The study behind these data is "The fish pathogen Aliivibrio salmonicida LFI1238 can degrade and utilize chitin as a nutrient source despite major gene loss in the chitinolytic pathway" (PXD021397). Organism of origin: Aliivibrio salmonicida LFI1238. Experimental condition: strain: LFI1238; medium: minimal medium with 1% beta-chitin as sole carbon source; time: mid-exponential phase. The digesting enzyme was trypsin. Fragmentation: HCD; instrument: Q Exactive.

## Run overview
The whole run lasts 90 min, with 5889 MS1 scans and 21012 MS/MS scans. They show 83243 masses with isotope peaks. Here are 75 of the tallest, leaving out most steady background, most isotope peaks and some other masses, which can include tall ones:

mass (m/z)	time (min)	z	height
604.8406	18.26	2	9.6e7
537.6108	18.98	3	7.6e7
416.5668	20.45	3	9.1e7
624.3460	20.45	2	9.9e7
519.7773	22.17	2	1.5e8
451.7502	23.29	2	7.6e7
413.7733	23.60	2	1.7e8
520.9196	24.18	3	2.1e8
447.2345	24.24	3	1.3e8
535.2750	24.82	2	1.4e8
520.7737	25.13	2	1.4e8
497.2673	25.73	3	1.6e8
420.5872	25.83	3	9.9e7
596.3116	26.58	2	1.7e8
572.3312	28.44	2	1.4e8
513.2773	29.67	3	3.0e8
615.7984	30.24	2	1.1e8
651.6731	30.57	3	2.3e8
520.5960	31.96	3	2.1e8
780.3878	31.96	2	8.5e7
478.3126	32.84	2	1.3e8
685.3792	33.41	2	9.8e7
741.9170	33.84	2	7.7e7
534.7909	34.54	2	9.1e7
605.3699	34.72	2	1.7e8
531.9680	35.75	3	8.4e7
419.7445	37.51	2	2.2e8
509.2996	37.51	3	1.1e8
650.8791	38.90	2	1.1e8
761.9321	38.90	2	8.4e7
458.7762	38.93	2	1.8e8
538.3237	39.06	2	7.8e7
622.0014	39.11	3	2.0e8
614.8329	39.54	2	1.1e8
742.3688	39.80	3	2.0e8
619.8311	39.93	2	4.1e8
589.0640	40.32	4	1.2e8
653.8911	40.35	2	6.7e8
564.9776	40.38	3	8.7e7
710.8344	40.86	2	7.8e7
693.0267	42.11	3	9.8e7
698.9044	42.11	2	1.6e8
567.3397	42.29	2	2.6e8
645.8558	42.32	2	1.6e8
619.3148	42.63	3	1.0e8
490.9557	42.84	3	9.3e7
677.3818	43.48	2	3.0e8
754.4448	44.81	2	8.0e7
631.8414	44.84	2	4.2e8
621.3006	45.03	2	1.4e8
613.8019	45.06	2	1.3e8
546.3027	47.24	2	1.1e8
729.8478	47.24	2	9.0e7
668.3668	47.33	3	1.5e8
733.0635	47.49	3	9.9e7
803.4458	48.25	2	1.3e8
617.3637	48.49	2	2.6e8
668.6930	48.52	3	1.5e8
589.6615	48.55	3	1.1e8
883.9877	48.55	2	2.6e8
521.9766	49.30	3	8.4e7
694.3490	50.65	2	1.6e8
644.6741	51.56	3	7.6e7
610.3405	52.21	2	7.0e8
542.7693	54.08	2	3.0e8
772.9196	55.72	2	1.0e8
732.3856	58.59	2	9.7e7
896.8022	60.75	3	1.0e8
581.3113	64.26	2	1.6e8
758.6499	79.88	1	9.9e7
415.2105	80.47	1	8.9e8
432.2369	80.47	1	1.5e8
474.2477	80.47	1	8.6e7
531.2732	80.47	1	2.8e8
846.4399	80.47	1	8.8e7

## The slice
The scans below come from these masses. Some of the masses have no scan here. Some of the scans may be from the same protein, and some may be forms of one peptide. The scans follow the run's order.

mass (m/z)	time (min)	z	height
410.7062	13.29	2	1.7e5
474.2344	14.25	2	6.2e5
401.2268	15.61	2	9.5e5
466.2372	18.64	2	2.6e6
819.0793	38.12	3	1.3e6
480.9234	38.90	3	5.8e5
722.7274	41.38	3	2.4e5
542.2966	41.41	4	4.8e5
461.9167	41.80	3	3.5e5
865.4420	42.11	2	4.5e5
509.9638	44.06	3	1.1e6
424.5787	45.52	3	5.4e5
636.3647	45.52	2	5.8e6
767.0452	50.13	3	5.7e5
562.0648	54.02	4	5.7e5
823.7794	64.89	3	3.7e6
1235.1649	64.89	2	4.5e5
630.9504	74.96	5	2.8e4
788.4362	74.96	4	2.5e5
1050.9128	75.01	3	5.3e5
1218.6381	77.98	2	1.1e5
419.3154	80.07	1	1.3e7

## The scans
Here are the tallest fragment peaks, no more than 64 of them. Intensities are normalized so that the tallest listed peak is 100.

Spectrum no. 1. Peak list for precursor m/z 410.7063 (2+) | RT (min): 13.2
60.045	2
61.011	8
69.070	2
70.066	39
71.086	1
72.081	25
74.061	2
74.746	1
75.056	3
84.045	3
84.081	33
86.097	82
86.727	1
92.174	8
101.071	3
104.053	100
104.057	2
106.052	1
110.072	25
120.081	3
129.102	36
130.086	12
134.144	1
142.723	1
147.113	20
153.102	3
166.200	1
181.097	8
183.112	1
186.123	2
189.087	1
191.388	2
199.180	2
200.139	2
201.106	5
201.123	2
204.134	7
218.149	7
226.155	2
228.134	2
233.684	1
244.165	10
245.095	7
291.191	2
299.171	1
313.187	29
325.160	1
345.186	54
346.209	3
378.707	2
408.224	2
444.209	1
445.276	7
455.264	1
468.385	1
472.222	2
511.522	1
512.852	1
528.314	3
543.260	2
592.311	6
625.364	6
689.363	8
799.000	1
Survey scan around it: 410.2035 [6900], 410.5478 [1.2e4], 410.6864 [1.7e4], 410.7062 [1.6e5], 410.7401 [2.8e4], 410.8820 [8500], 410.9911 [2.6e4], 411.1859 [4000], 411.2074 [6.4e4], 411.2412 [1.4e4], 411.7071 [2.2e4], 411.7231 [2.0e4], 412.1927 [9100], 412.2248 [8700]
Best candidate: MPM(ox)VQAK (confidence 99%)
Source protein: Chaperone protein DnaK (dnaK, B6EKA1)
Assignments: {"imm. M": 104.053, "y6^2": 345.186, "imm. P": 70.066, "y1-H2O": 129.102, "imm. K-NH3": 84.081, "y6-CH4SO^2": 313.187, "imm. V": 72.081, "y1": 147.113, "y1-NH3": 130.086, "y6": 689.363, "internal PM(ox)": 245.095, "y2": 218.149, "y4": 445.276, "y6-CH4SO": 625.364, "y5": 592.311, "a2": 201.106, "imm. Q-NH3": 84.045, "imm. Q": 101.071, "y5-CH4SO": 528.314, "y3": 346.209, "internal PM(ox)VQ": 472.222, "internal VQ": 228.134, "internal PM(ox)VQA": 543.260, "y2-NH3": 201.123, "precursor-CH4SO^2": 378.707, "y2-H2O": 200.139, "internal VQA": 299.171}

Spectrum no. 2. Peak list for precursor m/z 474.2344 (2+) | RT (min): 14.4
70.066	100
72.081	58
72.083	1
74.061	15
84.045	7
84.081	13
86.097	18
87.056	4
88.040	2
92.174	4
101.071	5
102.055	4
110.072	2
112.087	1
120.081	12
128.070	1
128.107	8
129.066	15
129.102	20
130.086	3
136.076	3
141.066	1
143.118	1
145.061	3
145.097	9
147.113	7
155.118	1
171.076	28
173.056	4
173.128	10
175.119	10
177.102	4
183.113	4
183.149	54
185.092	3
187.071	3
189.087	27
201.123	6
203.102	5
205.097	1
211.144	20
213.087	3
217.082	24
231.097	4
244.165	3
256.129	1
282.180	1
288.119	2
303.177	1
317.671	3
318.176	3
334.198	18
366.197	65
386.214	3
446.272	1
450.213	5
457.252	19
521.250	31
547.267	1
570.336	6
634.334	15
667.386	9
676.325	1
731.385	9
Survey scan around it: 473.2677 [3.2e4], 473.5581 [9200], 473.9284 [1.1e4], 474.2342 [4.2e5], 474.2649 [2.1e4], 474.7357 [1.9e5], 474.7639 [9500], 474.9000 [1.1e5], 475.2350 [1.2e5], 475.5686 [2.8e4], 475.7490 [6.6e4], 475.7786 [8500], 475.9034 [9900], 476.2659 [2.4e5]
Best candidate: TDPLAM(ox)QR (confidence 99%)
Source protein: Chaperone protein DnaK (dnaK, B6EKA1)
Assignments: {"imm. P": 70.066, "y6^2": 366.197, "internal PL-CO": 183.149, "y4": 521.250, "a2": 189.087, "b2": 217.082, "internal PL": 211.144, "y4-CH4SO": 457.252, "y6-CH4SO^2": 334.198, "imm. L/I": 86.097, "y5": 634.334, "a1": 74.061, "y1": 175.119, "y6-CH4SO": 667.386, "y6": 731.385, "imm. Q-NH3": 84.045, "y5-CH4SO": 570.336, "y3": 450.213, "imm. Q": 101.071, "internal DP": 213.087, "internal DP-CO": 185.092, "y5^2": 317.671, "y3-CH4SO": 386.214, "imm. D": 88.040, "imm. R-NH3": 112.087, "y2": 303.177, "internal PLA": 282.180}

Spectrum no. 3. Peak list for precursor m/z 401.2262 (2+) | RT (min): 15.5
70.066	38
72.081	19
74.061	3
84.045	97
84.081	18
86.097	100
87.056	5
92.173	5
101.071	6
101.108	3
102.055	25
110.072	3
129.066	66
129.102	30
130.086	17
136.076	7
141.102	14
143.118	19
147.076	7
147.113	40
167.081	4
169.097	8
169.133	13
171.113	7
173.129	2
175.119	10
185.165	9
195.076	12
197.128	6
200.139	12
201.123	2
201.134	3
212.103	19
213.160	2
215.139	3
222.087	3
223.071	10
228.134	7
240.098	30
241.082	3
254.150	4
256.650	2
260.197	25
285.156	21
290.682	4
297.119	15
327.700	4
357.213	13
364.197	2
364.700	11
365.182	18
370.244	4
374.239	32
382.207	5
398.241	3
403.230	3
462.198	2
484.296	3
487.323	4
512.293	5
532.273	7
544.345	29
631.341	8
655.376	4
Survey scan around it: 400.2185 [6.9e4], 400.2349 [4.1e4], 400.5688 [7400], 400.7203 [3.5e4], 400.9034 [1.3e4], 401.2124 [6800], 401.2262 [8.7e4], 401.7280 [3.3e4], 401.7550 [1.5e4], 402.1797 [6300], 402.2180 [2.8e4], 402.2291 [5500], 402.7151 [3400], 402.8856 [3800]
Best candidate: EQGINLK (confidence 99%)
Source protein: Chaperone protein DnaK (dnaK, B6EKA1)
Assignments: {"imm. L/I": 86.097, "imm. E-H2O": 84.045, "y1": 147.113, "y3": 374.239, "b2-H2O": 240.098, "y1-H2O": 129.102, "y5": 544.345, "y2": 260.197, "a1": 102.055, "internal GIN": 285.156, "imm. K-NH3": 84.081, "y1-NH3": 130.086, "b3-H2O": 297.119, "y3-NH3": 357.213, "imm. Q": 101.071, "imm. N": 87.056, "y6-NH3": 655.376, "y4": 487.323, "b2-NH3": 241.082, "imm. K": 101.108, "internal GINL": 398.241}

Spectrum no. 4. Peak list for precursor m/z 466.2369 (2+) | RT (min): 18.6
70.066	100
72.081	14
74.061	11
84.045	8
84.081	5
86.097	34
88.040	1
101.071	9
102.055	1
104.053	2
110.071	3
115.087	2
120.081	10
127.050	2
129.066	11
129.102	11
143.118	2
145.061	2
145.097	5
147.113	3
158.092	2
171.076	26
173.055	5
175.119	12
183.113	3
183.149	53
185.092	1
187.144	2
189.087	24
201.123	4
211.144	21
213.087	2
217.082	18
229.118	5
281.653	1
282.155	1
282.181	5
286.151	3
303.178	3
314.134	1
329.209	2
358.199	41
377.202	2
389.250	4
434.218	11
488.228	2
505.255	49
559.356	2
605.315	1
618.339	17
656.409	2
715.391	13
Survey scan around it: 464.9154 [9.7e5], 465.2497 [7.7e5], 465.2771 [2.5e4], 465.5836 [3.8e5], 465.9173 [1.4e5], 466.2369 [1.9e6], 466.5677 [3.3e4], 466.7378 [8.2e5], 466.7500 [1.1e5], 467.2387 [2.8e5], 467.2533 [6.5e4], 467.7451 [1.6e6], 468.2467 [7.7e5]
Against scan 2, this peptide measures about 16.00 Da lighter. Shared peaks include scan 2's b2, y1 and y2. Moved by the same mass, divided by the ion's charge: scan 2's y3 to 434.218, y4 to 505.255, y5 to 618.339, y6 to 715.391, y6^2 to 358.199.
Best candidate: TDPLAMQR (confidence 99%)
Source protein: Chaperone protein DnaK (dnaK, B6EKA1)
Assignments: {"imm. P": 70.066, "internal PL-CO": 183.149, "y4": 505.255, "y6^2": 358.199, "imm. L/I": 86.097, "a2": 189.087, "internal PL": 211.144, "b2": 217.082, "y5": 618.339, "y6": 715.391, "y1": 175.119, "a1": 74.061, "y3": 434.218, "imm. Q": 101.071, "imm. Q-NH3": 84.045, "internal PLA": 282.181, "y2": 303.178, "y2-NH3": 286.151, "internal DP": 213.087, "y1-NH3": 158.092, "imm. M": 104.053, "y4-NH3": 488.228, "b3": 314.134, "imm. D": 88.040, "internal DP-CO": 185.092}

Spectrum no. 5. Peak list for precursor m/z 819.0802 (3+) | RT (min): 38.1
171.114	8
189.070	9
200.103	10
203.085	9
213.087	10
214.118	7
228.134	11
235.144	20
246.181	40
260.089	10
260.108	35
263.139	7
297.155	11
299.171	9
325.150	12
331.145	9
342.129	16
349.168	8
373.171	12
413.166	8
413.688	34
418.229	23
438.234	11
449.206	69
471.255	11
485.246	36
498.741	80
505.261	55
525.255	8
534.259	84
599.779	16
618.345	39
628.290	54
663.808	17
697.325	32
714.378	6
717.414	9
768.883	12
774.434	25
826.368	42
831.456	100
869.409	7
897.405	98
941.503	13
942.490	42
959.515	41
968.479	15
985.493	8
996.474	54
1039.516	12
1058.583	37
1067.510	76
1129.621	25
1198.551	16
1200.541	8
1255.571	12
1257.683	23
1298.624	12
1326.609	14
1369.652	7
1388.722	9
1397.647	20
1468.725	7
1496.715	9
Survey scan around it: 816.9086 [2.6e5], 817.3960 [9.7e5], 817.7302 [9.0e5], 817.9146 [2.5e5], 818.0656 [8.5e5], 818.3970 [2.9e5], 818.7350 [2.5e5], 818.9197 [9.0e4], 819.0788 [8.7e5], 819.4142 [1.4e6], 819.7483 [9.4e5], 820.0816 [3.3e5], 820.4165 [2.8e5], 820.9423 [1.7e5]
Best candidate: RDVNPDEAVAMGAAVQGGVLSGDVK (confidence 99%)
Source protein: Chaperone protein DnaK (dnaK, B6EKA1)
Assignments: {"y9": 831.456, "b8": 897.405, "b10^2": 534.259, "b9^2": 498.741, "b10": 1067.510, "b8^2": 449.206, "y5": 505.261, "b9": 996.474, "b12^2": 628.290, "y10-NH3": 942.490, "b7": 826.368, "y10": 959.515, "y2": 246.181, "y6": 618.345, "y11": 1058.583, "b4": 485.246, "internal AMG": 260.108, "b7^2": 413.688, "b6": 697.325, "y12": 1129.621, "y8": 774.434, "y4": 418.229, "y14": 1257.683, "b14": 1397.647, "b13^2": 663.808, "b11^2": 599.779, "b11": 1198.551, "internal PDE": 342.129, "a9": 968.479, "b13": 1326.609, "y10-H2O": 941.503, "internal LSGD": 373.171, "b12": 1255.571, "a10": 1039.516, "y10-H2O^2": 471.255, "internal VQ": 228.134, "internal GAA": 200.103, "internal PD": 213.087, "internal SGD": 260.089, "internal AMGA": 331.145, "b15": 1496.715, "internal AVQ": 299.171, "y7": 717.414, "internal MG": 189.070, "y15": 1388.722, "internal AM": 203.085, "b10-H2O^2": 525.255, "b6^2": 349.168, "internal PDEA": 413.166, "internal AV": 171.114, "a14": 1369.652, "internal VN": 214.118, "a15": 1468.725, "a8": 869.409}

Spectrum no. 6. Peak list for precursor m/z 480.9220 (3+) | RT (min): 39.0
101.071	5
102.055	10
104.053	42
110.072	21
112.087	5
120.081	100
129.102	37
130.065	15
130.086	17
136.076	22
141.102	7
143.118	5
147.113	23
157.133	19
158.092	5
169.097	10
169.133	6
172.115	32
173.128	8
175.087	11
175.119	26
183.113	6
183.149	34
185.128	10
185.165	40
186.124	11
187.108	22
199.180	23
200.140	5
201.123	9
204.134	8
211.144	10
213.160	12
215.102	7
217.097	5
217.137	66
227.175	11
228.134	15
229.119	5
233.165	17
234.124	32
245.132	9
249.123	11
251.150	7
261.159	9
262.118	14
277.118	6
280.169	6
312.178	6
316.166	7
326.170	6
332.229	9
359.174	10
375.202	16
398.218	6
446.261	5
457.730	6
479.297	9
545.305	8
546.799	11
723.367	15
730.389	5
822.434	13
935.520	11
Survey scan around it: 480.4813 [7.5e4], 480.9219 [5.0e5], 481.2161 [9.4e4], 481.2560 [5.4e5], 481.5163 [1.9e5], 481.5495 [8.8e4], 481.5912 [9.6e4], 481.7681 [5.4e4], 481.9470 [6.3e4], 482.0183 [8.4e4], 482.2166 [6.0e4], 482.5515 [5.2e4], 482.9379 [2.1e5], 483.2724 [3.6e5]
Best candidate: MINFLVDEFK(cam)K (confidence 75%); anything else (confidence 25%)
Source protein: Chaperone protein DnaK (dnaK, B6EKA1), if the peptide is right
Assignments: {"imm. F": 120.081, "a2": 217.137, "imm. M": 104.053, "y1-H2O": 129.102, "y1": 147.113, "y1-NH3": 130.086, "internal INF": 375.202, "y5": 723.367, "y6": 822.434, "y7": 935.520, "imm. E": 102.055, "b3": 359.174, "b2": 245.132, "y3": 479.297, "y2": 332.229}

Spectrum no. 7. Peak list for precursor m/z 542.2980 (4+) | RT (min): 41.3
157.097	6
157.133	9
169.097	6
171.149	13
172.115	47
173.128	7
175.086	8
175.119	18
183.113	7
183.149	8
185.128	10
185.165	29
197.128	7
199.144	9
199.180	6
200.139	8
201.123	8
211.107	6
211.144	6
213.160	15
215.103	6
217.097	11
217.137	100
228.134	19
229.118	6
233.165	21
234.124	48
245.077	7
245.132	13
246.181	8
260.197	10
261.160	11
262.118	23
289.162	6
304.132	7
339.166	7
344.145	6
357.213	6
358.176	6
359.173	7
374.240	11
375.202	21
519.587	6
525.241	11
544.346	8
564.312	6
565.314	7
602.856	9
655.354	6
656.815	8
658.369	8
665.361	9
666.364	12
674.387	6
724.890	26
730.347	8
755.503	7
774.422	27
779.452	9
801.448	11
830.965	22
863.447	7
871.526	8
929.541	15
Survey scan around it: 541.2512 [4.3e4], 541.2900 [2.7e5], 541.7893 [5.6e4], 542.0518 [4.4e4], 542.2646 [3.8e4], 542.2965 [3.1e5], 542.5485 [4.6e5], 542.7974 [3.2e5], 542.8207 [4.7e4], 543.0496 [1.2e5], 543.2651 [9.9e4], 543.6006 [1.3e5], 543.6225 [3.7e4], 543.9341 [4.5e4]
Relative to scan 3, this peptide measures about 1364.73 Da heavier. Recurring here: scan 3's y2, y3 and y5.
Best candidate: MINFLVDEFKKEQGINLK (confidence 99%)
Source protein: Chaperone protein DnaK (dnaK, B6EKA1)
Assignments: {"a2": 217.137, "y13^2": 774.422, "y12^2": 724.890, "y14^2": 830.965, "internal INF": 375.202, "y8": 929.541, "b2": 245.132, "y3": 374.240, "y7": 801.448, "y2": 260.197, "y10^2": 602.856, "y5": 544.346, "y11-H2O^2": 658.369, "b3": 359.173, "y3-NH3": 357.213, "internal VDE": 344.145}

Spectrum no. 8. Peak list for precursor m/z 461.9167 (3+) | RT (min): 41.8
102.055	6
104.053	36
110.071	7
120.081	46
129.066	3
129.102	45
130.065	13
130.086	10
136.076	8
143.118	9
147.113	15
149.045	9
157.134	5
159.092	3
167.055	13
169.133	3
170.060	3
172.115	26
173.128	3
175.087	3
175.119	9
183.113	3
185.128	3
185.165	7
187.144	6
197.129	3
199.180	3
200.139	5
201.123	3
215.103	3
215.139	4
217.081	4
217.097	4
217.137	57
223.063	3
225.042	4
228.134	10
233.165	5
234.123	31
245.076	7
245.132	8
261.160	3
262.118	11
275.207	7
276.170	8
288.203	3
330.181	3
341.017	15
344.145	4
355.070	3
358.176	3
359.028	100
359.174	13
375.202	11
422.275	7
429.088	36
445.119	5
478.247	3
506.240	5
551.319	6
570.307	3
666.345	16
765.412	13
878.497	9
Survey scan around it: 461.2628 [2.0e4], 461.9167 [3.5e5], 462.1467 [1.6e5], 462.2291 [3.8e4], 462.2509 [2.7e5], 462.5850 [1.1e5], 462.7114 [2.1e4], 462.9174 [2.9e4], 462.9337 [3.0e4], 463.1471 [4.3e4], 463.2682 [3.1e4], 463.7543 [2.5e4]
Best candidate: MINFLVDEFKK (confidence 99%)
Source protein: Chaperone protein DnaK (dnaK, B6EKA1)
Assignments: {"a2": 217.137, "imm. F": 120.081, "y1-H2O": 129.102, "imm. M": 104.053, "y5": 666.345, "y1": 147.113, "y6": 765.412, "b3": 359.174, "internal INF": 375.202, "y1-NH3": 130.086, "y7": 878.497, "b2": 245.132, "y2": 275.207, "y3": 422.275, "imm. E": 102.055, "y4": 551.319, "b4": 506.240, "internal VDE": 344.145, "y9^2": 570.307, "a4": 478.247}

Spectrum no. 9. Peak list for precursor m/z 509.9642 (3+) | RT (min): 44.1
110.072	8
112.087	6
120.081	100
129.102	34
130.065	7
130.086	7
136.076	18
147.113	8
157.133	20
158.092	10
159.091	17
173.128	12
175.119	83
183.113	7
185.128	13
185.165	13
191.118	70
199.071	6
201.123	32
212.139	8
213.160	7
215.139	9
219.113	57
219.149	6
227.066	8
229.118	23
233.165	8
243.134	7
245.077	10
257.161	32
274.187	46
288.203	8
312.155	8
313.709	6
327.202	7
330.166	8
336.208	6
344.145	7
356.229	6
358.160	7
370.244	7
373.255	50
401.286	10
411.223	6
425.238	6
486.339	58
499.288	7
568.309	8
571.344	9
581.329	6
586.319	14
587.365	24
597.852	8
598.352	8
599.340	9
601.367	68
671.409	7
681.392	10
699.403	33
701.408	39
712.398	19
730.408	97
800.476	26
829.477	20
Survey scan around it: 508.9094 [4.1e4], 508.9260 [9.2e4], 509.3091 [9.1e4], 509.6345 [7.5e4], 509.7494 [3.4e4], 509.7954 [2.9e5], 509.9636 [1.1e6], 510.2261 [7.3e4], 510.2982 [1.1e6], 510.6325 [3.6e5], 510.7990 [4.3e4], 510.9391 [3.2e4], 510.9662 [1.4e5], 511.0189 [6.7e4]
Best candidate: (cam)-AKLESLVEDLVVR (confidence 60%); AK(cam)LESLVEDLVVR (confidence 10%); anything else (confidence 30%)
Source protein: Chaperone protein DnaK (dnaK, B6EKA1), if the peptide is right
Assignments for the leading candidate: {"b2-H2O^2": 120.081, "y6": 730.408, "y1": 175.119, "y5": 601.367, "y4": 486.339, "y3": 373.255, "y2": 274.187, "b6": 699.403, "b2": 257.161, "internal SL": 201.123, "internal VE": 229.118, "y7": 829.477, "y6-H2O": 712.398, "b5": 586.319, "internal LV-CO": 185.165, "internal SL-CO": 173.128, "y1-NH3": 158.092, "b6-H2O": 681.392, "internal ED": 245.077, "internal LE-CO": 215.139, "internal LES-H2O": 312.155, "b5-H2O": 568.309, "internal LES": 330.166, "internal ED-H2O": 227.066, "internal VED": 344.145, "b4": 499.288, "internal SL-H2O": 183.113, "internal LE": 243.134, "a6": 671.409, "internal EDL": 358.160, "internal LV": 213.160, "b3": 370.244, "y3-NH3": 356.229, "imm. R-NH3": 112.087}

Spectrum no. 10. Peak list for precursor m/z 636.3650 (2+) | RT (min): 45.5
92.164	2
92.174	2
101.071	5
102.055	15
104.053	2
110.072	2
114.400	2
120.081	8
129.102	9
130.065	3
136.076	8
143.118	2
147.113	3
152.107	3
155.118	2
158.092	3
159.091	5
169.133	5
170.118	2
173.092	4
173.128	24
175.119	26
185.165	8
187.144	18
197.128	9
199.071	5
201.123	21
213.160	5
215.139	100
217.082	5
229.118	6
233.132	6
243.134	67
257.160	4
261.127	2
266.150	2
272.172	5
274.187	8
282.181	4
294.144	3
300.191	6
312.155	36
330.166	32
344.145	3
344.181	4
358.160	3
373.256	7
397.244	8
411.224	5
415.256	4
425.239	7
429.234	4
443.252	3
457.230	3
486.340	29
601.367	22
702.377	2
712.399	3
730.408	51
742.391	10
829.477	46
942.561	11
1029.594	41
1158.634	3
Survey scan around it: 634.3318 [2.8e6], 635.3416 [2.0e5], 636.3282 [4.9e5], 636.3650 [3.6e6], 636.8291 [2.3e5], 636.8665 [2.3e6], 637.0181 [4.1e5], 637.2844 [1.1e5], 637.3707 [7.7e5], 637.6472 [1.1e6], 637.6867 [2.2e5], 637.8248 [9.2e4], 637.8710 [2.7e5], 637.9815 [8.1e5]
Best candidate: LESLVEDLVVR (confidence 99%)
Source protein: Chaperone protein DnaK (dnaK, B6EKA1)
Assignments: {"a2": 215.139, "b2": 243.134, "y6": 730.408, "y7": 829.477, "y9": 1029.594, "b3-H2O": 312.155, "b3": 330.166, "y4": 486.340, "y1": 175.119, "internal SL-CO": 173.128, "y5": 601.367, "internal SL": 201.123, "imm. E": 102.055, "y8": 942.561, "y2": 274.187, "internal LV-CO": 185.165, "b4-H2O": 425.239, "y3": 373.256, "internal SLV": 300.191, "internal VE": 229.118, "internal ES-H2O": 199.071, "internal LV": 213.160, "internal ES": 217.082, "internal SLV-H2O": 282.181, "internal ESLV": 429.234, "y2-NH3": 257.160, "a4": 415.256, "internal VED": 344.145, "internal LVED": 457.230, "y1-NH3": 158.092, "y6-H2O": 712.399, "internal EDL": 358.160, "b4": 443.252, "y10": 1158.634}

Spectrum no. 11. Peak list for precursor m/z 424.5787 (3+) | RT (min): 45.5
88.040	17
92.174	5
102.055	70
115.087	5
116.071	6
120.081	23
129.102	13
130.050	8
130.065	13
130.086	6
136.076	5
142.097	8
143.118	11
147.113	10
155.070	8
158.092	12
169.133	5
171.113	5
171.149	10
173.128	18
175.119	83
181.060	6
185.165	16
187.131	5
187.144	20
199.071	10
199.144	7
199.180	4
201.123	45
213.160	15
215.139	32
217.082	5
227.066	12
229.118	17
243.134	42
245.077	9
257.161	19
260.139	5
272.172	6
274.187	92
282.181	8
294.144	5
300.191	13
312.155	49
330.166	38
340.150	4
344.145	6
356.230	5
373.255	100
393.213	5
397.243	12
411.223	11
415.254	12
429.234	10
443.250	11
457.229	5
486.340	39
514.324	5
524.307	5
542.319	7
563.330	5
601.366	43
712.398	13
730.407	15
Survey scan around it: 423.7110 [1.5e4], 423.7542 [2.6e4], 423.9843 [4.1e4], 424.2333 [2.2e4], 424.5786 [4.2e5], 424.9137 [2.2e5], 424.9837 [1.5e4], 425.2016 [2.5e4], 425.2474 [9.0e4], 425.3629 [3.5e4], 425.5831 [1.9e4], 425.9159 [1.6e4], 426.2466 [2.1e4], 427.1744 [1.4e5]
Same neutral mass as scan 10, at another charge and at about the same time. Recurring here: that scan's b3, b4, y1, y2, y3, y4, y5 and y6.
Best candidate: LESLVEDLVVR (confidence 99%)
Source protein: Chaperone protein DnaK (dnaK, B6EKA1)
Assignments: {"y3": 373.255, "y2": 274.187, "y1": 175.119, "imm. E": 102.055, "b3-H2O": 312.155, "internal SL": 201.123, "y5": 601.366, "b2": 243.134, "y4": 486.340, "b3": 330.166, "a2": 215.139, "y2-NH3": 257.161, "internal SL-CO": 173.128, "internal VE": 229.118, "imm. D": 88.040, "internal LV-CO": 185.165, "y6": 730.407, "internal LV": 213.160, "internal SLV": 300.191, "y6-H2O": 712.398, "internal ED-H2O": 227.066, "y1-NH3": 158.092, "a4": 415.254, "b4": 443.250, "internal ES-H2O": 199.071, "internal ESLV": 429.234, "internal VV-CO": 171.149, "internal ED": 245.077, "internal SLV-H2O": 282.181, "internal VV": 199.144, "b5": 542.319, "internal VED": 344.145, "internal ES": 217.082, "b5-H2O": 524.307, "internal LVED": 457.229, "a5": 514.324, "y3-NH3": 356.230, "y3^2": 187.131}

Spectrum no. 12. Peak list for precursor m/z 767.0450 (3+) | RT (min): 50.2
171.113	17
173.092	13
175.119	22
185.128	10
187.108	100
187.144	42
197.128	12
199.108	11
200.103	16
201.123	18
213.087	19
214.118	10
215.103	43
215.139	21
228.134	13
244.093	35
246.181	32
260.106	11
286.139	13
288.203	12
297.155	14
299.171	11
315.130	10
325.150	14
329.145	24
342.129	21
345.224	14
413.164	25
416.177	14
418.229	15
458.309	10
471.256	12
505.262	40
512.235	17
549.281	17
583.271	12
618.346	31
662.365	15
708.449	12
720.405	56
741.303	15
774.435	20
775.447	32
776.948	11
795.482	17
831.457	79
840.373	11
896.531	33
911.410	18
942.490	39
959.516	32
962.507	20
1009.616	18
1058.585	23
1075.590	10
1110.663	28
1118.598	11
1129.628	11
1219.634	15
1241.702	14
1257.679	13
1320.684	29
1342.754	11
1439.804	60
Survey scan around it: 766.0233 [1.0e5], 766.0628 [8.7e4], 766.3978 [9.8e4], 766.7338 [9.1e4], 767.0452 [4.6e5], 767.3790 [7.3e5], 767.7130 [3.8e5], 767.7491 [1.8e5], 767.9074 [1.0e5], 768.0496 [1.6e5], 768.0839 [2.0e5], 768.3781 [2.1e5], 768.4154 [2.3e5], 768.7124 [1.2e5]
Against scan 5, this peptide measures about 156.11 Da lighter. The peaks in common include scan 5's y5, y6, y8, y9, y10, y11, y12 and y14. Moved by the same mass: that scan's b4 to 329.145 (b3 here), b8 to 741.303 (b7 here), b9 to 840.373 (b8 here), b10 to 911.410 (b9 here).
Best candidate: DVNPDEAVAMGAAVQGGVLSGDVK (confidence 99%)
Source protein: Chaperone protein DnaK (dnaK, B6EKA1)
Assignments: {"a2": 187.108, "y9": 831.457, "b2": 215.103, "y5": 505.262, "y10-NH3": 942.490, "y2": 246.181, "y10": 959.516, "y6": 618.346, "internal PDEA": 413.164, "b3": 329.145, "y11": 1058.585, "internal PDE": 342.129, "y8": 774.435, "b9": 911.410, "internal PDEAV": 512.235, "internal GAA": 200.103, "y4": 418.229, "b7": 741.303, "y14": 1257.679, "internal PDEAVA": 583.271, "y10-H2O^2": 471.256, "internal AMG": 260.106, "b8": 840.373, "y12": 1129.628, "internal AVQ": 299.171, "internal GGV": 214.118}
Probable second peptide in the scan: TAQDLGYLPTMTLTSHLIAVR (3+), giving b2 173.092, y1 175.119, y3 345.224, b4 416.177, y4 458.309, y6 708.449, y7 795.482, y8 896.531, y9 1009.616, y10 1110.663, y11 1241.702, y12 1342.754, y13 1439.804

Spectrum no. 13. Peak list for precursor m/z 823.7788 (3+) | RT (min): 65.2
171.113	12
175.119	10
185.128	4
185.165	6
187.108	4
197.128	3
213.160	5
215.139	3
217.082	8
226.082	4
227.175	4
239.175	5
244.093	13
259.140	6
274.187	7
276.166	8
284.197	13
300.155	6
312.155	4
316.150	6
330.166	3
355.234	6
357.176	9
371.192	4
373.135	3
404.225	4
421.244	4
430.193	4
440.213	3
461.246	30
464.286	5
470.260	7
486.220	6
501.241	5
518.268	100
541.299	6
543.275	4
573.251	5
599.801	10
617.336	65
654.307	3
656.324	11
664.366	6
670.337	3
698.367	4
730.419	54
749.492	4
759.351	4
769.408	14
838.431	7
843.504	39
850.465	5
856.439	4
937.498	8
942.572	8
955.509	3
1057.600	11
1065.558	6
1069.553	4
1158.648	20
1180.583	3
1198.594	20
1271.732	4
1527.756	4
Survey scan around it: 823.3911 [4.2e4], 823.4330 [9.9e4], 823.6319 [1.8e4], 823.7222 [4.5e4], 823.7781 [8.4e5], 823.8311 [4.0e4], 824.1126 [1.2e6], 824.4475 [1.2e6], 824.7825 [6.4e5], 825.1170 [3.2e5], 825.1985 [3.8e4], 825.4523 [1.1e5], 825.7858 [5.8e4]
Best candidate: VALADADLSVNEITDVILVGGQTR (confidence 99%)
Source protein: Chaperone protein DnaK (dnaK, B6EKA1)
Assignments: {"y5": 518.268, "y6": 617.336, "y7": 730.419, "y8": 843.504, "y4": 461.246, "b12": 1198.594, "y11": 1158.648, "b8": 769.408, "b3": 284.197, "internal NE": 244.093, "b2": 171.113, "y10": 1057.600, "b7": 656.324, "y1": 175.119, "internal NEI": 357.176, "b10-H2O": 937.498, "y2": 276.166, "y9": 942.572, "internal TD": 217.082, "b9-H2O": 838.431, "b5": 470.260, "internal VI-CO": 185.165, "b4": 355.234, "internal LAD": 300.155, "y2-NH3": 259.140, "b6": 541.299, "internal DLS": 316.150, "internal VI": 213.160, "y5-NH3": 501.241, "b15": 1527.756, "internal ITD-H2O": 312.155, "internal ALAD": 371.192, "internal AL": 185.128, "internal SVNE": 430.193, "internal SV": 187.108, "internal IL": 227.175, "internal NE-H2O": 226.082, "b9": 856.439, "y12": 1271.732, "y3": 404.225, "b11": 1069.553, "internal ITD": 330.166, "b10": 955.509, "internal ADAD": 373.135, "b12-H2O": 1180.583, "internal IT-H2O": 197.128, "internal IT": 215.139}

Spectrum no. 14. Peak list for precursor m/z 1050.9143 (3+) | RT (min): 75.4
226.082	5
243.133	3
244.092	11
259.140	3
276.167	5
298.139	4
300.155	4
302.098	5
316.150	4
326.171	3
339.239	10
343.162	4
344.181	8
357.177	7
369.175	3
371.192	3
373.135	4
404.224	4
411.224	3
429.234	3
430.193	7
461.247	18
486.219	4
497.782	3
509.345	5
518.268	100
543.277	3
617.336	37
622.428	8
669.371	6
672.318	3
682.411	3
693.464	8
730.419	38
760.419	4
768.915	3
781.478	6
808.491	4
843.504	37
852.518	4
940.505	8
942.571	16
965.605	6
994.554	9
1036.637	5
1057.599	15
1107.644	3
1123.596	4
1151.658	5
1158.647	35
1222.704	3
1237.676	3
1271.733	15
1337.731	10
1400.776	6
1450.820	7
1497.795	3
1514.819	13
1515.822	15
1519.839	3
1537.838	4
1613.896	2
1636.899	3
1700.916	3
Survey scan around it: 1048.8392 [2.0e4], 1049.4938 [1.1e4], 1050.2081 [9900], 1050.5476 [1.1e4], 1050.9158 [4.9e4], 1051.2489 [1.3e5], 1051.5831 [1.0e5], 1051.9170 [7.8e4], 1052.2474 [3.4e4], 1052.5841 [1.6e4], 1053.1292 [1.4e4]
Compared with scan 13, the neutral mass is about 681.41 Da heavier. Shared peaks include scan 13's y5, y6, y7, y8, y9, y10, y11 and y12. Shifted by that mass: that scan's b2 to 852.518 (b8 here), b3 to 965.605 (b9 here), b4 to 1036.637 (b10 here), b5 to 1151.658 (b11 here), b6 to 1222.704 (b12 here).
Best candidate: TLEPLKVALADADLSVNEITDVILVGGQTR (confidence 99%)
Source protein: Chaperone protein DnaK (dnaK, B6EKA1)
Assignments: {"y5": 518.268, "y7": 730.419, "y6": 617.336, "y8": 843.504, "y11": 1158.647, "y4": 461.247, "y9": 942.571, "y10": 1057.599, "y12": 1271.733, "y14+i": 1515.822, "y14": 1514.819, "internal NE": 244.092, "b13": 1337.731, "internal PLK": 339.239, "b3": 344.181, "b18^2": 940.505, "internal PLKVAL": 622.428, "internal NEI": 357.177, "internal SVNE": 430.193, "b14": 1450.820, "y13": 1400.776, "b9": 965.605, "b7": 781.478, "b13^2": 669.371, "b10": 1036.637, "y2": 276.167, "b11": 1151.658, "internal DAD": 302.098, "internal NE-H2O": 226.082, "internal PLKVA": 509.345, "internal DLS-H2O": 298.139, "internal ADAD": 373.135, "internal DLS": 316.150, "b15": 1537.838, "b15-H2O^2": 760.419, "internal VNE": 343.162, "y3": 404.224, "b8": 852.518, "internal LAD": 300.155, "b15-H2O": 1519.839, "y16": 1700.916, "b6": 682.411, "y14-NH3": 1497.795, "y2-NH3": 259.140, "internal ITDV": 429.234, "b12": 1222.704, "b16": 1636.899, "b3-H2O": 326.171, "internal LE": 243.133, "internal ALAD": 371.192, "y15": 1613.896}

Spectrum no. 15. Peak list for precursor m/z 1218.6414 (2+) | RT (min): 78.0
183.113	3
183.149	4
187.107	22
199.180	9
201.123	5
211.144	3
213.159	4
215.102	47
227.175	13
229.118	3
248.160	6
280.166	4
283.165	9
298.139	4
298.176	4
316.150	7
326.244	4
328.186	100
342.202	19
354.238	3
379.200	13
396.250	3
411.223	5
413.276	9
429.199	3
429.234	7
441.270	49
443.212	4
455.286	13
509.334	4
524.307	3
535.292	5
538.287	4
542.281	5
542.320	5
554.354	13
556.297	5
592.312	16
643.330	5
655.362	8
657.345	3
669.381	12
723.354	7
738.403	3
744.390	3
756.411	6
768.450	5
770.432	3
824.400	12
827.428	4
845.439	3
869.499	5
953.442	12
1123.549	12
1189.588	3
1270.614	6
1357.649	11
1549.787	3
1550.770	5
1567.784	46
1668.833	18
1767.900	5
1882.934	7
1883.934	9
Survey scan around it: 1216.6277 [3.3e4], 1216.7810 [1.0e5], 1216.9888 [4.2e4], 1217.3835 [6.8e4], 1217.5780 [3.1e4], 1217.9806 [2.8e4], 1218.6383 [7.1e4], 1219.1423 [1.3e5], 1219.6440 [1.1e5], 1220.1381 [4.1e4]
Best candidate: DVLLLDVTPLSFGIETMGGVMTK (confidence 99%)
Source protein: Chaperone protein DnaK (dnaK, B6EKA1)
Assignments: {"b3": 328.186, "b4": 441.270, "b2": 215.102, "y15": 1567.784, "a2": 187.107, "internal LLD": 342.202, "y16": 1668.833, "y6": 592.312, "internal LL": 227.175, "y3": 379.200, "internal LLLD": 455.286, "b5": 554.354, "y11": 1123.549, "y9": 953.442, "b6": 669.381, "y8": 824.400, "y13": 1357.649, "y18+i": 1883.934, "a4": 413.276, "internal LL-CO": 199.180, "y18": 1882.934, "y7": 723.354, "internal LDVT": 429.234, "internal DVT": 316.150, "y12": 1270.614, "y2": 248.160, "b7": 768.450, "b8": 869.499, "y15-NH3": 1550.770, "y17": 1767.900, "y5": 535.292, "internal VT": 201.123, "internal VTP": 298.176, "internal DVT-H2O": 298.139, "internal VLL": 326.244, "internal VL": 213.159, "internal PL-CO": 183.149, "internal VTP-H2O": 280.166, "internal LD": 229.118, "y15-H2O": 1549.787, "internal PL": 211.144, "internal VT-H2O": 183.113}

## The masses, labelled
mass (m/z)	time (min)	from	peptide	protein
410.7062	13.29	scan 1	MPM(ox)VQAK	dnaK
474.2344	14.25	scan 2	TDPLAM(ox)QR	dnaK
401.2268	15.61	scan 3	EQGINLK	dnaK
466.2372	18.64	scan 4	TDPLAMQR	dnaK
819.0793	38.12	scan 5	RDVNPDEAVAMGAAVQGGVLSGDVK	dnaK
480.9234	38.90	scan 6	MINFLVDEFK(cam)K (uncertain)	dnaK, if the peptide is right
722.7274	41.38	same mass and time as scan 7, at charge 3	MINFLVDEFKKEQGINLK	dnaK
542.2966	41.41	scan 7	MINFLVDEFKKEQGINLK	dnaK
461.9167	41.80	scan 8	MINFLVDEFKK	dnaK
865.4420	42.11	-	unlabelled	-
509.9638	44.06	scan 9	(cam)-AKLESLVEDLVVR (uncertain)	dnaK, if the peptide is right
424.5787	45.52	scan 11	LESLVEDLVVR	dnaK
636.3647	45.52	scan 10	LESLVEDLVVR	dnaK
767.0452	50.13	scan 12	DVNPDEAVAMGAAVQGGVLSGDVK	dnaK
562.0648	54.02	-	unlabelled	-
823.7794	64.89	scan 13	VALADADLSVNEITDVILVGGQTR	dnaK
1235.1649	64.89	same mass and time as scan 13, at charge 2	VALADADLSVNEITDVILVGGQTR	dnaK
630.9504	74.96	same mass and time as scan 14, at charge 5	TLEPLKVALADADLSVNEITDVILVGGQTR	dnaK
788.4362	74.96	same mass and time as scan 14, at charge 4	TLEPLKVALADADLSVNEITDVILVGGQTR	dnaK
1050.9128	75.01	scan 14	TLEPLKVALADADLSVNEITDVILVGGQTR	dnaK
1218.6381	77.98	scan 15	DVLLLDVTPLSFGIETMGGVMTK	dnaK
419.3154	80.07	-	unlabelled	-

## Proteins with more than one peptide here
- Scans 1, 2, 3, 4, 5, 7, 8, 10, 11, 12, 13, 14 and 15: 11 peptides of Chaperone protein DnaK (dnaK, B6EKA1). These scans cover residues 235-260, 304-351 and 362-409 of its 633 residues. Scans 6 and 9 may belong here too.